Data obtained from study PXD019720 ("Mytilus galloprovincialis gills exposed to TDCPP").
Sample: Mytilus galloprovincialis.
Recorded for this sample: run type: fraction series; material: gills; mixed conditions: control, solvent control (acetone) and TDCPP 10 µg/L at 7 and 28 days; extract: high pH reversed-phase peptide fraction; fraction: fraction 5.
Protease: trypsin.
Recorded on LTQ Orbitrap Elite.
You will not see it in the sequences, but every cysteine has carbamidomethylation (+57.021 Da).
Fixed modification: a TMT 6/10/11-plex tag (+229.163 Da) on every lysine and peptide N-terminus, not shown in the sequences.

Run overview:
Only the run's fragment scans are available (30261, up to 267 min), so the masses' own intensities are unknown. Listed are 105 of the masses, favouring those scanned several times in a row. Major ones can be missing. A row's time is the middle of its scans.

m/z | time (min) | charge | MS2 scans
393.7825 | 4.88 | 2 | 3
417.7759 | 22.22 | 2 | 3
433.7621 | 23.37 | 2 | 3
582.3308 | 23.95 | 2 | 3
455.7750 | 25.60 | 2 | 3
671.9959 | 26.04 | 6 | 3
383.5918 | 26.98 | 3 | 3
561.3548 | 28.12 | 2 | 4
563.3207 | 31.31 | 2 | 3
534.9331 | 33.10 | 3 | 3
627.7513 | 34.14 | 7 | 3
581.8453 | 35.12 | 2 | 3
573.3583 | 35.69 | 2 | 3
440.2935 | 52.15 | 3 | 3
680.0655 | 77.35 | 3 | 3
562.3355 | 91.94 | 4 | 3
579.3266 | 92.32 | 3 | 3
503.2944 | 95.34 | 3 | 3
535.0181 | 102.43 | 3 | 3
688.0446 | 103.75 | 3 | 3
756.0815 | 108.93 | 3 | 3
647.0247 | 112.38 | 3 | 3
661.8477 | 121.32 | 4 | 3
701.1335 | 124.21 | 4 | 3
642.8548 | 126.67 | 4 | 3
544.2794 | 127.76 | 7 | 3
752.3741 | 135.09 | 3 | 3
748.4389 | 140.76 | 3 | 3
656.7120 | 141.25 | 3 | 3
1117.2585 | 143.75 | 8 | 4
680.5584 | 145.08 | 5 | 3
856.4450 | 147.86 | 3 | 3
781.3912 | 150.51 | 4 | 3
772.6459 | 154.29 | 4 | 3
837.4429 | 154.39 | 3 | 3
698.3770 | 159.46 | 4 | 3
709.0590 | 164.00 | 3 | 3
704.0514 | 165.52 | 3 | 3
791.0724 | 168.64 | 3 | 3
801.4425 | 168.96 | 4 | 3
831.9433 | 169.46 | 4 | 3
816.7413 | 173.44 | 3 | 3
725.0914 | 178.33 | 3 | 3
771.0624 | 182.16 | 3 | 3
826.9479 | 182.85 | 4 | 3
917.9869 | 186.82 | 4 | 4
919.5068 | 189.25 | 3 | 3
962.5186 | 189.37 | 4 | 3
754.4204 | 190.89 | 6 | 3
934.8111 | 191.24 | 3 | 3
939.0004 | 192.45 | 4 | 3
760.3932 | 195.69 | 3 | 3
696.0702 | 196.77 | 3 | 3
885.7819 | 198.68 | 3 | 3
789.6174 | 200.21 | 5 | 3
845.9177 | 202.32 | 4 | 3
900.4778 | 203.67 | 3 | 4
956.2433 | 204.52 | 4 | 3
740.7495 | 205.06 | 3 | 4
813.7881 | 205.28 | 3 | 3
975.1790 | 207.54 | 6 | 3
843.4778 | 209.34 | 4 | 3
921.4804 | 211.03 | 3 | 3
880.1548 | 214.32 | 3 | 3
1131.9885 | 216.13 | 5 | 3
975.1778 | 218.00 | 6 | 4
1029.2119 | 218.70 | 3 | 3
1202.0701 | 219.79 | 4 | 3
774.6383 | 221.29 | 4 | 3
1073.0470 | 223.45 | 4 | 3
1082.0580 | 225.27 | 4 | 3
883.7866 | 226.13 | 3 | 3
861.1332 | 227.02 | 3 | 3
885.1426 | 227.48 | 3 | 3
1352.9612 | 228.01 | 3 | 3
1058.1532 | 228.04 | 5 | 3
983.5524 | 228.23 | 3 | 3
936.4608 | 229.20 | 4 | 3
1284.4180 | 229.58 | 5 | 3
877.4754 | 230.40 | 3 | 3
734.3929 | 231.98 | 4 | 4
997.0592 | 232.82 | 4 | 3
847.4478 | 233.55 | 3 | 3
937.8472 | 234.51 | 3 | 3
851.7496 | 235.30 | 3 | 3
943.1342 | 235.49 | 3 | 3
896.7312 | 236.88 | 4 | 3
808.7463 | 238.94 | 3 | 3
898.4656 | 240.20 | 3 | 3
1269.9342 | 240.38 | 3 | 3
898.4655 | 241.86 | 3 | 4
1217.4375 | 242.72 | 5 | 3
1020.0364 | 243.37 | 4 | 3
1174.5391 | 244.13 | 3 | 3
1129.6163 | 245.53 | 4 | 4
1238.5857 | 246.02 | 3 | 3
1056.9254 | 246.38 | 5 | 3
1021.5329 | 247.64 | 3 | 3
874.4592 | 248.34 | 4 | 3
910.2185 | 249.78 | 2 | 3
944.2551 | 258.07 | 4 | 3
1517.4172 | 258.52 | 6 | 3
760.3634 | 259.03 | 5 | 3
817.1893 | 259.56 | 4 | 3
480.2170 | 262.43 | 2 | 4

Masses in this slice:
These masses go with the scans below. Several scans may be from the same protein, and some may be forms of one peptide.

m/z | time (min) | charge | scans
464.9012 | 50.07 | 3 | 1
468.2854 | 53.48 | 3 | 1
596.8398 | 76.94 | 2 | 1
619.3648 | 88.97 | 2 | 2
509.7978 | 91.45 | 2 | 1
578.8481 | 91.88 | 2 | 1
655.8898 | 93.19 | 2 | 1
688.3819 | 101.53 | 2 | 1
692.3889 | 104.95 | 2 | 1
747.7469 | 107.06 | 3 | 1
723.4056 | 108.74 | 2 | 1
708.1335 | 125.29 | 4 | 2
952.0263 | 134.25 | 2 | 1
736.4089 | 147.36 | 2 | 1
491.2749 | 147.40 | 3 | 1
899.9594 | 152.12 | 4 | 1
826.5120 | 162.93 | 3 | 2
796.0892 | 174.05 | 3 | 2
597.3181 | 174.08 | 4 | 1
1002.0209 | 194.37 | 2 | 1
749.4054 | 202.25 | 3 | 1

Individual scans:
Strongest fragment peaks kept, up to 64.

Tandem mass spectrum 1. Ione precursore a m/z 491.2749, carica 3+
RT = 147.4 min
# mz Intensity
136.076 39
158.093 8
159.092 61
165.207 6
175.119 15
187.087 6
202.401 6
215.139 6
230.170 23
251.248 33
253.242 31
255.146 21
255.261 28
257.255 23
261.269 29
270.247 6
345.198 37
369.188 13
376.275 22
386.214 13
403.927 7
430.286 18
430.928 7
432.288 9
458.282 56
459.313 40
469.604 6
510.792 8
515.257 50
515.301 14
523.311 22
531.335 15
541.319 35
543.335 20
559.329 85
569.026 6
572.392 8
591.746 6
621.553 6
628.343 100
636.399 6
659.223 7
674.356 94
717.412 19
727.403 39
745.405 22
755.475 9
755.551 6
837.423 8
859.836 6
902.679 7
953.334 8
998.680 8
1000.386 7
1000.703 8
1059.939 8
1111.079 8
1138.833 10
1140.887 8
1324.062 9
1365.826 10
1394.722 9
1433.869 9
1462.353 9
Peak assignments: 158.093 is y1-NH3, 159.092 is imm(W), 175.119 is y1, 215.139 is internal IT, 230.170 is whole tag, 255.146 is y2-NH3, 345.198 is b1, 369.188 is y3-NH3, 386.214 is y3, 430.286 is a2, 458.282 is b2, 515.257 is y4, 531.335 is a3, 541.319 is b3-H2O, 559.329 is b3, 628.343 is y5, 717.412 is a4, 727.403 is y6, 745.405 is b4
Possible peptides: {"DITWVIENPR": "99%"}
Source protein: Staphylococcal nuclease domain-containing protein 1 (MGAL_10B092222A, A0A8B6CGD1)

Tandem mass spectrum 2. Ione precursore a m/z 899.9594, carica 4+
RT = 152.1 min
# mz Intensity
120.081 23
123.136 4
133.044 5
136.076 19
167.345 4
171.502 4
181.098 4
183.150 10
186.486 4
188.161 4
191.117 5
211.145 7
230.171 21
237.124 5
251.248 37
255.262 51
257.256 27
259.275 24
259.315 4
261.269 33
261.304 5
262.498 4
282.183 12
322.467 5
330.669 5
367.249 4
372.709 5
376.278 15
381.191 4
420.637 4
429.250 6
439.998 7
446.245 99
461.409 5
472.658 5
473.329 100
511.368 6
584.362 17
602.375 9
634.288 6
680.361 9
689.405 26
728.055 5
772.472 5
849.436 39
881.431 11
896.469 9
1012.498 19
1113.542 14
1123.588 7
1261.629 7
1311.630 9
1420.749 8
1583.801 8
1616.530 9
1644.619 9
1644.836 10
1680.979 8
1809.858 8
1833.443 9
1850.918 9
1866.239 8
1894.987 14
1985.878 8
Peak assignments: 120.081 is imm(F), 133.044 is imm(C(cam)), 136.076 is imm(Y), 183.150 is internal PL-CO, 211.145 is internal PL, 230.171 is whole tag, 282.183 is internal PLA, 376.278 is y1, 429.250 is internal FPLA, 446.245 is b2, 473.329 is y2, 584.362 is y3-H2O, 602.375 is y3, 680.361 is b4, 689.405 is y4, 849.436 is y5, 881.431 is b6, 1012.498 is y6, 1113.542 is y7
Possible peptides: {"TDPHSNPEKIDDTFPLAFTYCSEPK": "90%"}
Source protein: H15 domain-containing protein (MGAL_10B093804, A0A8B6DHD7)

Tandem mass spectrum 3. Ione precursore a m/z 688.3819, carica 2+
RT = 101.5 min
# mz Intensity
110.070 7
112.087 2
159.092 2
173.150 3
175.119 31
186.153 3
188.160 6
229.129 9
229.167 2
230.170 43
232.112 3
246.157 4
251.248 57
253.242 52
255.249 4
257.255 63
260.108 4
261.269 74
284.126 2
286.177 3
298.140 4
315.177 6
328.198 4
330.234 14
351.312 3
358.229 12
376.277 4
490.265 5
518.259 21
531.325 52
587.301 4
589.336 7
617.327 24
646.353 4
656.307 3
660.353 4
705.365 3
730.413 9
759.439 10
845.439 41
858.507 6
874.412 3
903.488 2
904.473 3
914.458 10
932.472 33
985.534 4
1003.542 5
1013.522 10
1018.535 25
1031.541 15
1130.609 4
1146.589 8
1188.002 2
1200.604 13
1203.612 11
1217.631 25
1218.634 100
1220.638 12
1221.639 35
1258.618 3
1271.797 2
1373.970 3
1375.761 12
Peak assignments: 112.087 is imm(R-NH3), 175.119 is y1, 229.129 is y2-NH3, 230.170 is whole tag, 246.157 is y2, 286.177 is internal SVV, 328.198 is y3-NH3, 330.234 is a1, 358.229 is b1, 490.265 is a2, 518.259 is b2, 531.325 is y5, 589.336 is a3, 617.327 is b3, 646.353 is y6, 730.413 is b4, 759.439 is y7, 845.439 is b5, 858.507 is y8, 904.473 is a6, 914.458 is b6-H2O, 932.472 is b6, 1003.542 is a7, 1013.522 is b7-H2O, 1018.535 is y9, 1031.541 is b7, 1130.609 is b8, 1375.761 is precursor
Possible peptides: {"QCVIDSVVAR": "99%"}
Source protein: Ras-related protein R-Ras2 (MGAL_10B006939, A0A8B6G4F1)

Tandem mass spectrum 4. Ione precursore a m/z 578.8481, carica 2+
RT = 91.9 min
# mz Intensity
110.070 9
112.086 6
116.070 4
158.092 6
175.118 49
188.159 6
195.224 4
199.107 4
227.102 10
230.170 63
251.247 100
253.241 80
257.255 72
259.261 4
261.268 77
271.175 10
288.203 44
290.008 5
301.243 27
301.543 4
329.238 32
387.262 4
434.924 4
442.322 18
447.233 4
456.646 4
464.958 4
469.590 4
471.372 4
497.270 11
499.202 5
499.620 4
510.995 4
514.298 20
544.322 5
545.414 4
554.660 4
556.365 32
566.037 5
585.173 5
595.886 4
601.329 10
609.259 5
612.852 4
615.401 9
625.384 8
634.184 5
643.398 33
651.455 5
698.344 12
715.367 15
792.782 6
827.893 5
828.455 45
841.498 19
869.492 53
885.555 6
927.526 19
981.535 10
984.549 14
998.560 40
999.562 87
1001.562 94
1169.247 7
Peak assignments: 112.086 is imm(R-NH3), 158.092 is y1-NH3, 175.118 is y1, 230.170 is whole tag, 271.175 is y2-NH3, 288.203 is y2, 301.243 is a1, 329.238 is b1, 442.322 is b2, 497.270 is y4-NH3, 514.298 is y4, 556.365 is b3, 601.329 is y5, 615.401 is a4, 625.384 is b4-H2O, 643.398 is b4, 698.344 is y6-NH3, 715.367 is y6, 828.455 is y7, 841.498 is a6, 869.492 is b6
Possible peptides: {"VLNSPELR": "99%"}
Source protein: Aspartate aminotransferase (MGAL_10B071831, A0A8B6G9A0)

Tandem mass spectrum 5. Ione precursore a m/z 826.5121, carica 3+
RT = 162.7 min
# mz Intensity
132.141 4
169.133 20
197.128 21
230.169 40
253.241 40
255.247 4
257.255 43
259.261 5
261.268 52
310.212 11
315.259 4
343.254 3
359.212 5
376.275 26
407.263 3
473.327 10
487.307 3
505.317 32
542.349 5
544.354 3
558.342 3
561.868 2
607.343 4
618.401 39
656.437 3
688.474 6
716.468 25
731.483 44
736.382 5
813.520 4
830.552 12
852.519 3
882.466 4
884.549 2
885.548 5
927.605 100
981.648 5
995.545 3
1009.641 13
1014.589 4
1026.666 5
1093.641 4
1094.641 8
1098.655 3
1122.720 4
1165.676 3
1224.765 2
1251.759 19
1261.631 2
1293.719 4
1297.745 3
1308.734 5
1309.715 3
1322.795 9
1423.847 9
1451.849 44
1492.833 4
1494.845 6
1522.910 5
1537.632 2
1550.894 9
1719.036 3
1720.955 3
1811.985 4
Peak assignments: 169.133 is internal PV-CO, 197.128 is internal PV, 230.169 is whole tag, 310.212 is internal PVL, 359.212 is b1, 376.275 is y1, 407.263 is b3++, 487.307 is y2-H2O, 505.317 is y2, 561.868 is b6++, 607.343 is internal PPVLEA, 618.401 is y3, 688.474 is a2, 716.468 is b2, 731.483 is y4, 813.520 is b3, 830.552 is y5, 927.605 is y6, 981.648 is a5, 1009.641 is b5, 1026.666 is y7, 1122.720 is b6, 1251.759 is b7, 1322.795 is b8, 1423.847 is a9, 1451.849 is b9
Possible peptides: {"EKPPVLEAEVPVILEK": "99%"}
Source protein: H15 domain-containing protein (MGAL_10B093804, A0A8B6DHD7)

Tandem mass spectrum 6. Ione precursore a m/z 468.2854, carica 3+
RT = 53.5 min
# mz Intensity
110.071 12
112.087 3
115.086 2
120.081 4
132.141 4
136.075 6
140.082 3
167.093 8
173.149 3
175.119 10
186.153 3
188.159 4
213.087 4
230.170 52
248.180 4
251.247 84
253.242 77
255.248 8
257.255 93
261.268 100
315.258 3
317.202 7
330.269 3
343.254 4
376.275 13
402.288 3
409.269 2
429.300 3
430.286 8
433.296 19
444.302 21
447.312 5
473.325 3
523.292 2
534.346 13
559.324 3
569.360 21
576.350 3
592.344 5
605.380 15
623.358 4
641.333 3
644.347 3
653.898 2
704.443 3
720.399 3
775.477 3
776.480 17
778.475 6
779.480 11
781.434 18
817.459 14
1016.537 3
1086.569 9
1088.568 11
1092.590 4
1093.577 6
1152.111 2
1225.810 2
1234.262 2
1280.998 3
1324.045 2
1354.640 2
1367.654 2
Peak assignments: 112.087 is imm(R-NH3), 230.170 is whole tag, 317.202 is b1, 376.275 is y1, 402.288 is a2, 430.286 is b2, 433.296 is y2, 534.346 is y3, 569.360 is b3-NH3, 605.380 is y4, 781.434 is b5-NH3, 817.459 is y6
Possible peptides: {"SIRPDATGK": "99%"}
Source protein: Uncharacterized protein (MGAL_10B064854, A0A8B6CSW2)

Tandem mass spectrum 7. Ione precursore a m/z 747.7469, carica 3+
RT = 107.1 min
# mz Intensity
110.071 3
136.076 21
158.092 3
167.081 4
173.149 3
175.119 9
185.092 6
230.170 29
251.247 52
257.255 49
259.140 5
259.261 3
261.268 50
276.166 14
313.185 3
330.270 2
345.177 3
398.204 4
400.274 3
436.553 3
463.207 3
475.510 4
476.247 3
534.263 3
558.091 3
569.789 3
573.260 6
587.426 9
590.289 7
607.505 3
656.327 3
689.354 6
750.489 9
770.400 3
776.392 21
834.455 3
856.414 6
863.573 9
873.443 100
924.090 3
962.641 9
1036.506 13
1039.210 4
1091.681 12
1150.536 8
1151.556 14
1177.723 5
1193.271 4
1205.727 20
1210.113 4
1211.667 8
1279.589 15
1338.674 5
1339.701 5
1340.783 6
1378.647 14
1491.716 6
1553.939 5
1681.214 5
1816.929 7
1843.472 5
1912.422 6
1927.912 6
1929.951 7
Peak assignments: 136.076 is imm(Y), 158.092 is y1-NH3, 167.081 is internal PS-H2O, 175.119 is y1, 185.092 is internal PS, 230.170 is whole tag, 259.140 is y2-NH3, 276.166 is y2, 345.177 is y6++, 398.204 is internal PSVN, 476.247 is y4, 573.260 is y5-NH3, 587.426 is b1, 590.289 is y5, 689.354 is y6, 750.489 is b2, 776.392 is y7, 856.414 is y8-NH3, 863.573 is b3, 873.443 is y8, 962.641 is b4, 1036.506 is y9, 1091.681 is b5, 1150.536 is y10, 1205.727 is b6, 1279.589 is y11, 1378.647 is y12
Possible peptides: {"KYLVENYPSVNAETR": "99%"}
Source protein: H15 domain-containing protein (MGAL_10B093804, A0A8B6DHD7)

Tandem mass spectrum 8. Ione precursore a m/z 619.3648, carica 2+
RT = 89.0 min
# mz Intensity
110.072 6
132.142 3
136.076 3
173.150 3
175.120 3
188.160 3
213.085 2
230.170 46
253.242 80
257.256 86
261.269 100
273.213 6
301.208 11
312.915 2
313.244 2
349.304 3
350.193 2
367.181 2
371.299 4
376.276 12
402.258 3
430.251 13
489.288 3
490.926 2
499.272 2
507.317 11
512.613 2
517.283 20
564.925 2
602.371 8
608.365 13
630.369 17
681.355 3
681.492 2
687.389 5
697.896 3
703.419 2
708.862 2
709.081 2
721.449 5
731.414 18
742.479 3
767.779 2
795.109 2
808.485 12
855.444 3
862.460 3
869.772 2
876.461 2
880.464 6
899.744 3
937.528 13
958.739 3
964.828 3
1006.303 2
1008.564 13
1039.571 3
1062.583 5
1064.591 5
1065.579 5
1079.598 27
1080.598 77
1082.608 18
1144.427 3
Peak assignments: 230.170 is whole tag, 273.213 is a1, 301.208 is b1, 376.276 is y1, 402.258 is a2, 430.251 is b2, 489.288 is a3, 499.272 is b3-H2O, 507.317 is y2, 517.283 is b3, 602.371 is a4, 608.365 is y3, 630.369 is b4, 703.419 is a5, 721.449 is y4, 731.414 is b5, 808.485 is y5, 862.460 is b6, 937.528 is y6
Possible peptides: {"AESLTMK": "99%"}
Source protein: H15 domain-containing protein (MGAL_10B093804, A0A8B6DHD7)

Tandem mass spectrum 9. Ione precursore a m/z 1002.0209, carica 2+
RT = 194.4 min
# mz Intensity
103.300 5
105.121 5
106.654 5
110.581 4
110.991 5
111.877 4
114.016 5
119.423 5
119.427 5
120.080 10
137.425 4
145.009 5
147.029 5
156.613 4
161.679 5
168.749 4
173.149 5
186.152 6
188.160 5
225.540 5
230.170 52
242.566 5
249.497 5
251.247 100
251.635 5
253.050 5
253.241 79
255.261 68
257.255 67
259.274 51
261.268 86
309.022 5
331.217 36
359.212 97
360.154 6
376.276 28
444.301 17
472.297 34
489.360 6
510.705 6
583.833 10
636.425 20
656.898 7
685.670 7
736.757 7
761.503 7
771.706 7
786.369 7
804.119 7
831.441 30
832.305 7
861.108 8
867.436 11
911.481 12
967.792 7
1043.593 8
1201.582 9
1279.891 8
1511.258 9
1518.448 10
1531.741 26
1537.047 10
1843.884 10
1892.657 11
Peak assignments: 120.080 is imm(F), 230.170 is whole tag, 331.217 is a1, 359.212 is b1, 360.154 is internal PFD, 376.276 is y1, 444.301 is a2, 472.297 is b2, 489.360 is y2, 636.425 is y3, 831.441 is b5, 911.481 is y5, 1531.741 is y10
Possible peptides: {"EIPFDFNCDFIK": "99%"}
Source protein: dolichyl-diphosphooligosaccharide--protein glycotransferase (MGAL_10B040928, A0A8B6GD52)

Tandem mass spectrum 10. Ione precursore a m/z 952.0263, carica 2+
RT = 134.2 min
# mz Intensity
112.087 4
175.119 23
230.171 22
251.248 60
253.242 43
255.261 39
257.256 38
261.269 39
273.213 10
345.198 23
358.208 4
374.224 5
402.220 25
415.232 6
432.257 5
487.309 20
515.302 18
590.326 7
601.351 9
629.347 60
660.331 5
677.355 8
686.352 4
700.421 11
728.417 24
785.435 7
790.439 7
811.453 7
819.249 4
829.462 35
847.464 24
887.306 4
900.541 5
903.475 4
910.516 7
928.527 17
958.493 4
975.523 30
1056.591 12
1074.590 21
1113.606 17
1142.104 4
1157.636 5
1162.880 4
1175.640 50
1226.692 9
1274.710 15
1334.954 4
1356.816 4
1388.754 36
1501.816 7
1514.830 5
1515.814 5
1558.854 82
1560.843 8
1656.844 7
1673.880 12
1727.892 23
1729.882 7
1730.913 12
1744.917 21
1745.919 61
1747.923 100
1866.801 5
Peak assignments: 112.087 is imm(R-NH3), 175.119 is y1, 230.171 is whole tag, 345.198 is b1, 358.208 is y3-NH3, 374.224 is a2, 402.220 is b2, 415.232 is y4-NH3, 432.257 is y4, 487.309 is a3, 515.302 is b3, 590.326 is y6, 601.351 is a4, 629.347 is b4, 660.331 is y7-NH3, 677.355 is y7, 700.421 is a5, 728.417 is b5, 790.439 is y8, 811.453 is b6-H2O, 829.462 is b6, 847.464 is y9, 900.541 is a7, 910.516 is b7-H2O, 928.527 is b7, 958.493 is y10-NH3, 975.523 is y10, 1056.591 is b8, 1074.590 is y11, 1113.606 is b9, 1157.636 is y12-H2O, 1175.640 is y12, 1226.692 is b10, 1274.710 is y13, 1388.754 is y14, 1558.854 is y16
Possible peptides: {"DGLNVTVQGISGTGSLR": "99%"}
Source protein: Aspartate aminotransferase (MGAL_10B071831, A0A8B6G9A0)

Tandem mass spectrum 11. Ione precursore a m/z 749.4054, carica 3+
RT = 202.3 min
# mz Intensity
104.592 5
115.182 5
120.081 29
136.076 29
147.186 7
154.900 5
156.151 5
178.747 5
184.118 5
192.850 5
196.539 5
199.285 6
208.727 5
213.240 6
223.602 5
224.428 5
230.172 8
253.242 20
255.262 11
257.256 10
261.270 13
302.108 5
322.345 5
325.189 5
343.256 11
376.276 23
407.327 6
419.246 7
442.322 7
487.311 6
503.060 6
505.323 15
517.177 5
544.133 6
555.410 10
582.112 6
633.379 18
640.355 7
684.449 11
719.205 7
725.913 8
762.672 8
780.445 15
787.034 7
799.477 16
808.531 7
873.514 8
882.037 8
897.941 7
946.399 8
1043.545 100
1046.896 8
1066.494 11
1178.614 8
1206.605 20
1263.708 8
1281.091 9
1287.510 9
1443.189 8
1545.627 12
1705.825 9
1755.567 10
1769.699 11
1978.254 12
Peak assignments: 120.081 is imm(F), 136.076 is imm(Y), 230.172 is whole tag, 343.256 is b1, 376.276 is y1, 442.322 is b2, 487.311 is y2-H2O, 505.323 is y2, 555.410 is b3, 633.379 is y3, 684.449 is b4, 780.445 is y4, 799.477 is b5, 1043.545 is b7, 1178.614 is a8, 1206.605 is b8
Possible peptides: {"IVLEDEDYFLFQEK": "99%"}
Source protein: 10 kDa heat shock protein, mitochondrial (MGAL_10B046844, A0A8B6GRZ3)

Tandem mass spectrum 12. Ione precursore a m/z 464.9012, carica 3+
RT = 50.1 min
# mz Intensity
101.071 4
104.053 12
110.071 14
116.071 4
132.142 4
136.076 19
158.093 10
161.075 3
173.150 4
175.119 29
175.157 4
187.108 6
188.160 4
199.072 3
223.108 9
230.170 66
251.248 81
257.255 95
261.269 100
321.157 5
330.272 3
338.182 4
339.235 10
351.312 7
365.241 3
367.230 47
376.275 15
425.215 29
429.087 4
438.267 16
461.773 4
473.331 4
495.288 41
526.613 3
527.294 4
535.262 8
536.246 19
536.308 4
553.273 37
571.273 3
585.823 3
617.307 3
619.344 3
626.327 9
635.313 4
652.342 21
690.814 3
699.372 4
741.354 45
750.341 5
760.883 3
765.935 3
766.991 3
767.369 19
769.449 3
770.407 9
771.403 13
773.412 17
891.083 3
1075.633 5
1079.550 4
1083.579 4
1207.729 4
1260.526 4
Peak assignments: 101.071 is imm(Q), 104.053 is imm(M), 110.071 is imm(H), 136.076 is imm(Y), 158.093 is y1-NH3, 175.119 is y1, 230.170 is whole tag, 321.157 is y2-NH3, 338.182 is y2, 339.235 is a1, 367.230 is b1, 425.215 is y3, 438.267 is b2, 495.288 is b3, 535.262 is y4-H2O, 536.246 is y4-NH3, 553.273 is y4, 626.327 is b4, 635.313 is y5-NH3, 652.342 is y5, 741.354 is b5, 750.341 is y6-NH3, 767.369 is y6
Possible peptides: {"HAGMDVQSYR": "99%"}
Source protein: Aspartate aminotransferase (MGAL_10B071831, A0A8B6G9A0)

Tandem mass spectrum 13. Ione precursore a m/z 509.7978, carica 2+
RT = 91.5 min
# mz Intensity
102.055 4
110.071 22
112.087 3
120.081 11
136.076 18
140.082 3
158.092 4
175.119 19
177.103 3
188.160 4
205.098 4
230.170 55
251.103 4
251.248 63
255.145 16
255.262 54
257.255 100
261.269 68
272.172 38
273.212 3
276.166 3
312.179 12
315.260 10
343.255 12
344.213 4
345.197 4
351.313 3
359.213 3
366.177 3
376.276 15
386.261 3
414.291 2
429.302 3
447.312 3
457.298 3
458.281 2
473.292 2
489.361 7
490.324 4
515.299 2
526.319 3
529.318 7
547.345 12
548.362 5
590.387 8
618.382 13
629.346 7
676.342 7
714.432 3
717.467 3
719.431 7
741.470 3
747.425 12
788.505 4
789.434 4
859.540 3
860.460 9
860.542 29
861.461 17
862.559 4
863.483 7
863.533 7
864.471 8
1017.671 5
Peak assignments: 102.055 is imm(E), 112.087 is imm(R-NH3), 120.081 is imm(F), 158.092 is y1-NH3, 175.119 is y1, 230.170 is whole tag, 255.145 is y2-NH3, 272.172 is y2, 315.260 is a1, 343.255 is b1, 490.324 is b2, 547.345 is b3, 590.387 is a4, 618.382 is b4, 676.342 is y6, 719.431 is a5, 747.425 is b5
Possible peptides: {"IFGAEPR": "99%"}
Source protein: H15 domain-containing protein (MGAL_10B093804, A0A8B6DHD7)

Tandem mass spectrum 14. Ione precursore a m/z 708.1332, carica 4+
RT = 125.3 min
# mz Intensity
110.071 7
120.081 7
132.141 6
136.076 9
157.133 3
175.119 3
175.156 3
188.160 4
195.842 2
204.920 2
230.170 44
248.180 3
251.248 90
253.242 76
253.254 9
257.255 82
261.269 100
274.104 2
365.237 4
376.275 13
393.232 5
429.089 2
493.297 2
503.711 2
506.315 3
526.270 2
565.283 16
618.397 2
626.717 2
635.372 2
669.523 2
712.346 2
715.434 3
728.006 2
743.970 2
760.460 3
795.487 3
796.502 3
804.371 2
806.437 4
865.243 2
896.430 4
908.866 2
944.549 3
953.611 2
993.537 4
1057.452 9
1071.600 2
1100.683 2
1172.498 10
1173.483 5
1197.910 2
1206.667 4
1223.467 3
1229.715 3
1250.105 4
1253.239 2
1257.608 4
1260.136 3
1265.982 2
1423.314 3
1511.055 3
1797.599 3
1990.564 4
Peak assignments: 120.081 is imm(F), 136.076 is imm(Y), 230.170 is whole tag, 365.237 is a1, 376.275 is y1, 393.232 is b1, 565.283 is b3, 712.346 is b4, 944.549 is y10++, 953.611 is y4, 1057.452 is b7, 1100.683 is y5, 1172.498 is b8, 1229.715 is y6
Possible peptides: {"YGDFTEDDAKEFGYKK": "90%"}
Source protein: Staphylococcal nuclease domain-containing protein 1 (MGAL_10B092222A, A0A8B6CGD1)

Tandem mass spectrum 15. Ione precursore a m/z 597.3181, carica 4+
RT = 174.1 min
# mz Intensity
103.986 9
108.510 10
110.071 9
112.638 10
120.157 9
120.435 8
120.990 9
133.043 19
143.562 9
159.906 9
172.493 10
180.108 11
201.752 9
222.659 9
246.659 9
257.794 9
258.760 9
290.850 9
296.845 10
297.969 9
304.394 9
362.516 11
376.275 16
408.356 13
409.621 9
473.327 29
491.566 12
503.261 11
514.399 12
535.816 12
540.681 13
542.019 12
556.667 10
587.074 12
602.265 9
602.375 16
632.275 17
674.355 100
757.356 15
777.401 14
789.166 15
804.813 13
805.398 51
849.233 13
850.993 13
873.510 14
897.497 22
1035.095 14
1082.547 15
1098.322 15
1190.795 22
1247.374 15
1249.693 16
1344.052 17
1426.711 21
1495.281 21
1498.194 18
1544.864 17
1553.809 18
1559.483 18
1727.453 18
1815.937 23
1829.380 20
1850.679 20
Peak assignments: 110.071 is imm(H), 133.043 is imm(C(cam)), 376.275 is y1, 473.327 is y2, 602.375 is y3, 674.355 is b4, 777.401 is a5, 805.398 is b5, 897.497 is y6
Possible peptides: {"TIDDMICQAIVASHEPK": "90%"}
Source protein: H15 domain-containing protein (MGAL_10B093804, A0A8B6DHD7)

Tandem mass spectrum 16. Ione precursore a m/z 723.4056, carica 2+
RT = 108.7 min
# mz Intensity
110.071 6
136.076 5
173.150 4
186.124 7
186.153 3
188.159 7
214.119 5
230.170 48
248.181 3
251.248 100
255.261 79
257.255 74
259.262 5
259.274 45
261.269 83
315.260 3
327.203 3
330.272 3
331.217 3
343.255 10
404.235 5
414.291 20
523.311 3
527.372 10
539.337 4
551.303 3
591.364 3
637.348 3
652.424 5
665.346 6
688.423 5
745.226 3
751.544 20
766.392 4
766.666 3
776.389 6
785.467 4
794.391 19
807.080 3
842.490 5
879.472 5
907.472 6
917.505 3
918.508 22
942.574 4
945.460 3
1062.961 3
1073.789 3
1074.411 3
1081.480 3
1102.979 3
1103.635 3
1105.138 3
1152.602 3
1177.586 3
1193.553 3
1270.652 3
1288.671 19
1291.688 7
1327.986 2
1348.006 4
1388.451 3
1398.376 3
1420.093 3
Peak assignments: 136.076 is imm(Y), 230.170 is whole tag, 404.235 is b2, 523.311 is a3, 539.337 is y2, 551.303 is b3, 637.348 is a4, 652.424 is y3, 665.346 is b4, 766.392 is a5, 794.391 is b5, 879.472 is a6, 907.472 is b6
Possible peptides: {"SSFNEIYK": "90%"}
Source protein: Ras-related protein R-Ras2 (MGAL_10B006939, A0A8B6G4F1)

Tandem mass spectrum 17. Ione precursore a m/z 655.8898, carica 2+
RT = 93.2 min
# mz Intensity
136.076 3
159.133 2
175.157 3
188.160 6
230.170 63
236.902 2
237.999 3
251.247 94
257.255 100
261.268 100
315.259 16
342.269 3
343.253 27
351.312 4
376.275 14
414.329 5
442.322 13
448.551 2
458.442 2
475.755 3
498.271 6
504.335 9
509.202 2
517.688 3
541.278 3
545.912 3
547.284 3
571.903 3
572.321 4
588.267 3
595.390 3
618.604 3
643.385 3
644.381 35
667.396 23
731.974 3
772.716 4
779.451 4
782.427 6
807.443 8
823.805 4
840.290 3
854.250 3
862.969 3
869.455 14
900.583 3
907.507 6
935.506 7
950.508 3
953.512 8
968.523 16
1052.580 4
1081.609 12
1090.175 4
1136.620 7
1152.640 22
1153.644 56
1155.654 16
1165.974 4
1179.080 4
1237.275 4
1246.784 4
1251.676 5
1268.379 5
Peak assignments: 136.076 is imm(Y), 230.170 is whole tag, 315.259 is a1, 343.253 is b1, 376.275 is y1, 414.329 is a2, 442.322 is b2, 504.335 is y2, 644.381 is b4, 667.396 is y3, 779.451 is a5, 782.427 is y4, 807.443 is b5, 869.455 is y5, 907.507 is a6, 935.506 is b6, 950.508 is y6-H2O, 968.523 is y6
Possible peptides: {"LVSDYQK": "99%"}
Source protein: Staphylococcal nuclease domain-containing protein 1 (MGAL_10B092222A, A0A8B6CGD1)

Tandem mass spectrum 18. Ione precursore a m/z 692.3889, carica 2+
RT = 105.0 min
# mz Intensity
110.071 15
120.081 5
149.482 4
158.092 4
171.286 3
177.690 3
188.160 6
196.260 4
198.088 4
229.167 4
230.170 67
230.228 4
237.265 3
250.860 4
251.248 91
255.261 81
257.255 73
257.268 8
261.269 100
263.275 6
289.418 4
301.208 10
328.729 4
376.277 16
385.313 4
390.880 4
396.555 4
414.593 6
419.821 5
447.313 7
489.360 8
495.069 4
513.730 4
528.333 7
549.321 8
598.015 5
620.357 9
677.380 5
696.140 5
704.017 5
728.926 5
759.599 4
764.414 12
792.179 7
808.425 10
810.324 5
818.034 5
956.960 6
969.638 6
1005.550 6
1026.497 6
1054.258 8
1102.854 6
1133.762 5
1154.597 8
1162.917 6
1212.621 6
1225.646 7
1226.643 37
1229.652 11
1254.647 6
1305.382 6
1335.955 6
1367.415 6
Peak assignments: 120.081 is imm(F), 230.170 is whole tag, 301.208 is b1, 376.277 is y1, 447.313 is y2, 549.321 is b3, 620.357 is b4, 677.380 is b5, 764.414 is y5, 808.425 is b6
Possible peptides: {"ATFAGMEAK": "90%"}
Source protein: dolichyl-diphosphooligosaccharide--protein glycotransferase (MGAL_10B040928, A0A8B6GD52)

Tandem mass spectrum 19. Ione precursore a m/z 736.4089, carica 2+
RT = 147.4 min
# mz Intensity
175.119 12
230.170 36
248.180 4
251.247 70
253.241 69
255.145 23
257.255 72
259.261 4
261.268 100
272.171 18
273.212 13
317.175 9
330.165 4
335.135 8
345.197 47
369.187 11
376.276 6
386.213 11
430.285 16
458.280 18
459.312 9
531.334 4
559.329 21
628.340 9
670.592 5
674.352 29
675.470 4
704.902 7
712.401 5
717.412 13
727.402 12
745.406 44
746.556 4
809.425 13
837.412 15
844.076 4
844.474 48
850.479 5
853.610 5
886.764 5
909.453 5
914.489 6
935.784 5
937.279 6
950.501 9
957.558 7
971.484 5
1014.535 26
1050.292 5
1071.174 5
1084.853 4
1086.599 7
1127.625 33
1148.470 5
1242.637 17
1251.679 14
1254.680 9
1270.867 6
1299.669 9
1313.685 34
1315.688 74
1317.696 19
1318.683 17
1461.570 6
The same neutral mass as scan 1, at another charge and at about the same time. Shared peaks include that scan's b1, b2, b3, b4, y1, y3, y5 and y6.
Peak assignments: 175.119 is y1, 230.170 is whole tag, 255.145 is y2-NH3, 272.171 is y2, 345.197 is b1, 369.187 is y3-NH3, 386.213 is y3, 430.285 is a2, 458.280 is b2, 531.334 is a3, 559.329 is b3, 628.340 is y5, 717.412 is a4, 727.402 is y6, 745.406 is b4, 844.474 is b5, 957.558 is b6, 1014.535 is y8, 1086.599 is b7, 1127.625 is y9
Possible peptides: {"DITWVIENPR": "99%"}
Source protein: Staphylococcal nuclease domain-containing protein 1 (MGAL_10B092222A, A0A8B6CGD1)

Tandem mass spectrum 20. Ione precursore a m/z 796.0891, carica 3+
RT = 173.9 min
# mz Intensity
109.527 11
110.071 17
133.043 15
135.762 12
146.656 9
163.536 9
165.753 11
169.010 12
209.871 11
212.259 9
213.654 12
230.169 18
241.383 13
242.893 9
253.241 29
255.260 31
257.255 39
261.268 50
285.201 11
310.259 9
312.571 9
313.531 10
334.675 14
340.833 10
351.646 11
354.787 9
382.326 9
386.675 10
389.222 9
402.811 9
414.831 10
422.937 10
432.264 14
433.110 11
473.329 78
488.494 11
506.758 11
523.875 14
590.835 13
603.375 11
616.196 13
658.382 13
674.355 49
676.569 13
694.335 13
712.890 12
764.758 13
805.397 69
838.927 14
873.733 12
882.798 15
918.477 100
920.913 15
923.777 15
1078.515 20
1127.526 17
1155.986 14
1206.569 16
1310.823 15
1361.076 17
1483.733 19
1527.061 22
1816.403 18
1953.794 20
The same neutral mass as scan 15, in a different charge state and at about the same time. Shared peaks include that scan's b4, b5 and y2.
Peak assignments: 110.071 is imm(H), 133.043 is imm(C(cam)), 230.169 is whole tag, 473.329 is y2, 674.355 is b4, 805.397 is b5, 918.477 is b6, 1078.515 is b7, 1206.569 is b8
Possible peptides: {"TIDDMICQAIVASHEPK": "90%"}
Source protein: H15 domain-containing protein (MGAL_10B093804, A0A8B6DHD7)

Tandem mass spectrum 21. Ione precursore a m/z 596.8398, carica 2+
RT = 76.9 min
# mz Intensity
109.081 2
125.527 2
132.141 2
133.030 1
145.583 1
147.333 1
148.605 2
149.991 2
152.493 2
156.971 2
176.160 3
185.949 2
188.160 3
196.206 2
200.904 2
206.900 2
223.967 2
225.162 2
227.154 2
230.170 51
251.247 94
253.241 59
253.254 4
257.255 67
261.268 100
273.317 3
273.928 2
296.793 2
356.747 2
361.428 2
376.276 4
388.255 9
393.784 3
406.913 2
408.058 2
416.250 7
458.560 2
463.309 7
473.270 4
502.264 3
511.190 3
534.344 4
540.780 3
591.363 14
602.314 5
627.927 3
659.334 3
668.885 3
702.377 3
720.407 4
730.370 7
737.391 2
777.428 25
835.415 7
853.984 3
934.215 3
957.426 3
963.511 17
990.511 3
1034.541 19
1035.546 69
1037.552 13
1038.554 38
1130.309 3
Peak assignments: 230.170 is whole tag, 376.276 is y1, 388.255 is a1, 416.250 is b1, 463.309 is y2, 473.270 is b2, 534.344 is y3, 591.363 is y4, 602.314 is b3, 659.334 is b4, 702.377 is a5, 720.407 is y5, 730.370 is b5, 777.428 is y6
Possible peptides: {"WGEGASK": "90%"}
Source protein: Staphylococcal nuclease domain-containing protein 1 (MGAL_10B092222A, A0A8B6CGD1)

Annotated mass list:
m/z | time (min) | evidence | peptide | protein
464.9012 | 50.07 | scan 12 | HAGMDVQSYR | Aspartate aminotransferase (A0A8B6G9A0)
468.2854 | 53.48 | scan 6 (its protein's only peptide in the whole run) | SIRPDATGK | Uncharacterized protein (A0A8B6CSW2) (rests on one peptide)
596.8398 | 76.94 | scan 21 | WGEGASK | Staphylococcal nuclease domain-containing protein 1 (A0A8B6CGD1)
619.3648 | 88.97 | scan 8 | AESLTMK | H15 domain-containing protein (A0A8B6DHD7)
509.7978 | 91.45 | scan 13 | IFGAEPR | H15 domain-containing protein (A0A8B6DHD7)
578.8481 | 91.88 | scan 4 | VLNSPELR | Aspartate aminotransferase (A0A8B6G9A0)
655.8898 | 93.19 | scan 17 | LVSDYQK | Staphylococcal nuclease domain-containing protein 1 (A0A8B6CGD1)
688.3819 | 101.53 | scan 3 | QCVIDSVVAR | Ras-related protein R-Ras2 (A0A8B6G4F1)
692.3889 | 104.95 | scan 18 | ATFAGMEAK | dolichyl-diphosphooligosaccharide--protein glycotransferase (A0A8B6GD52)
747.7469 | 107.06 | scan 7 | KYLVENYPSVNAETR | H15 domain-containing protein (A0A8B6DHD7)
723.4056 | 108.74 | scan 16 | SSFNEIYK | Ras-related protein R-Ras2 (A0A8B6G4F1)
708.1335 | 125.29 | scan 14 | YGDFTEDDAKEFGYKK | Staphylococcal nuclease domain-containing protein 1 (A0A8B6CGD1)
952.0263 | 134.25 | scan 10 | DGLNVTVQGISGTGSLR | Aspartate aminotransferase (A0A8B6G9A0)
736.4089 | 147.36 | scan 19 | DITWVIENPR | Staphylococcal nuclease domain-containing protein 1 (A0A8B6CGD1)
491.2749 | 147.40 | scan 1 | DITWVIENPR | Staphylococcal nuclease domain-containing protein 1 (A0A8B6CGD1)
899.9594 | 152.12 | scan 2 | TDPHSNPEKIDDTFPLAFTYCSEPK | H15 domain-containing protein (A0A8B6DHD7)
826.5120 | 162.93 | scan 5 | EKPPVLEAEVPVILEK | H15 domain-containing protein (A0A8B6DHD7)
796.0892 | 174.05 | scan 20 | TIDDMICQAIVASHEPK | H15 domain-containing protein (A0A8B6DHD7)
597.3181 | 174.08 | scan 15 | TIDDMICQAIVASHEPK | H15 domain-containing protein (A0A8B6DHD7)
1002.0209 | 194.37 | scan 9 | EIPFDFNCDFIK | dolichyl-diphosphooligosaccharide--protein glycotransferase (A0A8B6GD52)
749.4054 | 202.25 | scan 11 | IVLEDEDYFLFQEK | 10 kDa heat shock protein, mitochondrial (A0A8B6GRZ3)

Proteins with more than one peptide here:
- Scans 1, 14, 17, 19 and 21: 4 peptides of Staphylococcal nuclease domain-containing protein 1 (MGAL_10B092222A, A0A8B6CGD1). These scans cover residues 217-223, 227-236, 919-925 and 940-955 of its 955 residues.
- Scans 2, 5, 7, 8, 13, 15 and 20: 6 peptides of H15 domain-containing protein (MGAL_10B093804, A0A8B6DHD7). These scans cover residues 49-64, 157-163, 234-240, 329-353, 362-376 and 417-433 of its 534 residues.
- Scans 3 and 16: 2 peptides of Ras-related protein R-Ras2 (MGAL_10B006939, A0A8B6G4F1). These scans cover residues 53-62 and 98-105 of its 202 residues.
- Scans 4, 10 and 12: 3 peptides of Aspartate aminotransferase (MGAL_10B071831, A0A8B6G9A0). These scans cover residues 121-137, 169-178 and 328-335 of its 428 residues.
- Scans 9 and 18: 2 peptides of dolichyl-diphosphooligosaccharide--protein glycotransferase (MGAL_10B040928, A0A8B6GD52). These scans cover residues 618-629 and 1141-1149 of its 1162 residues.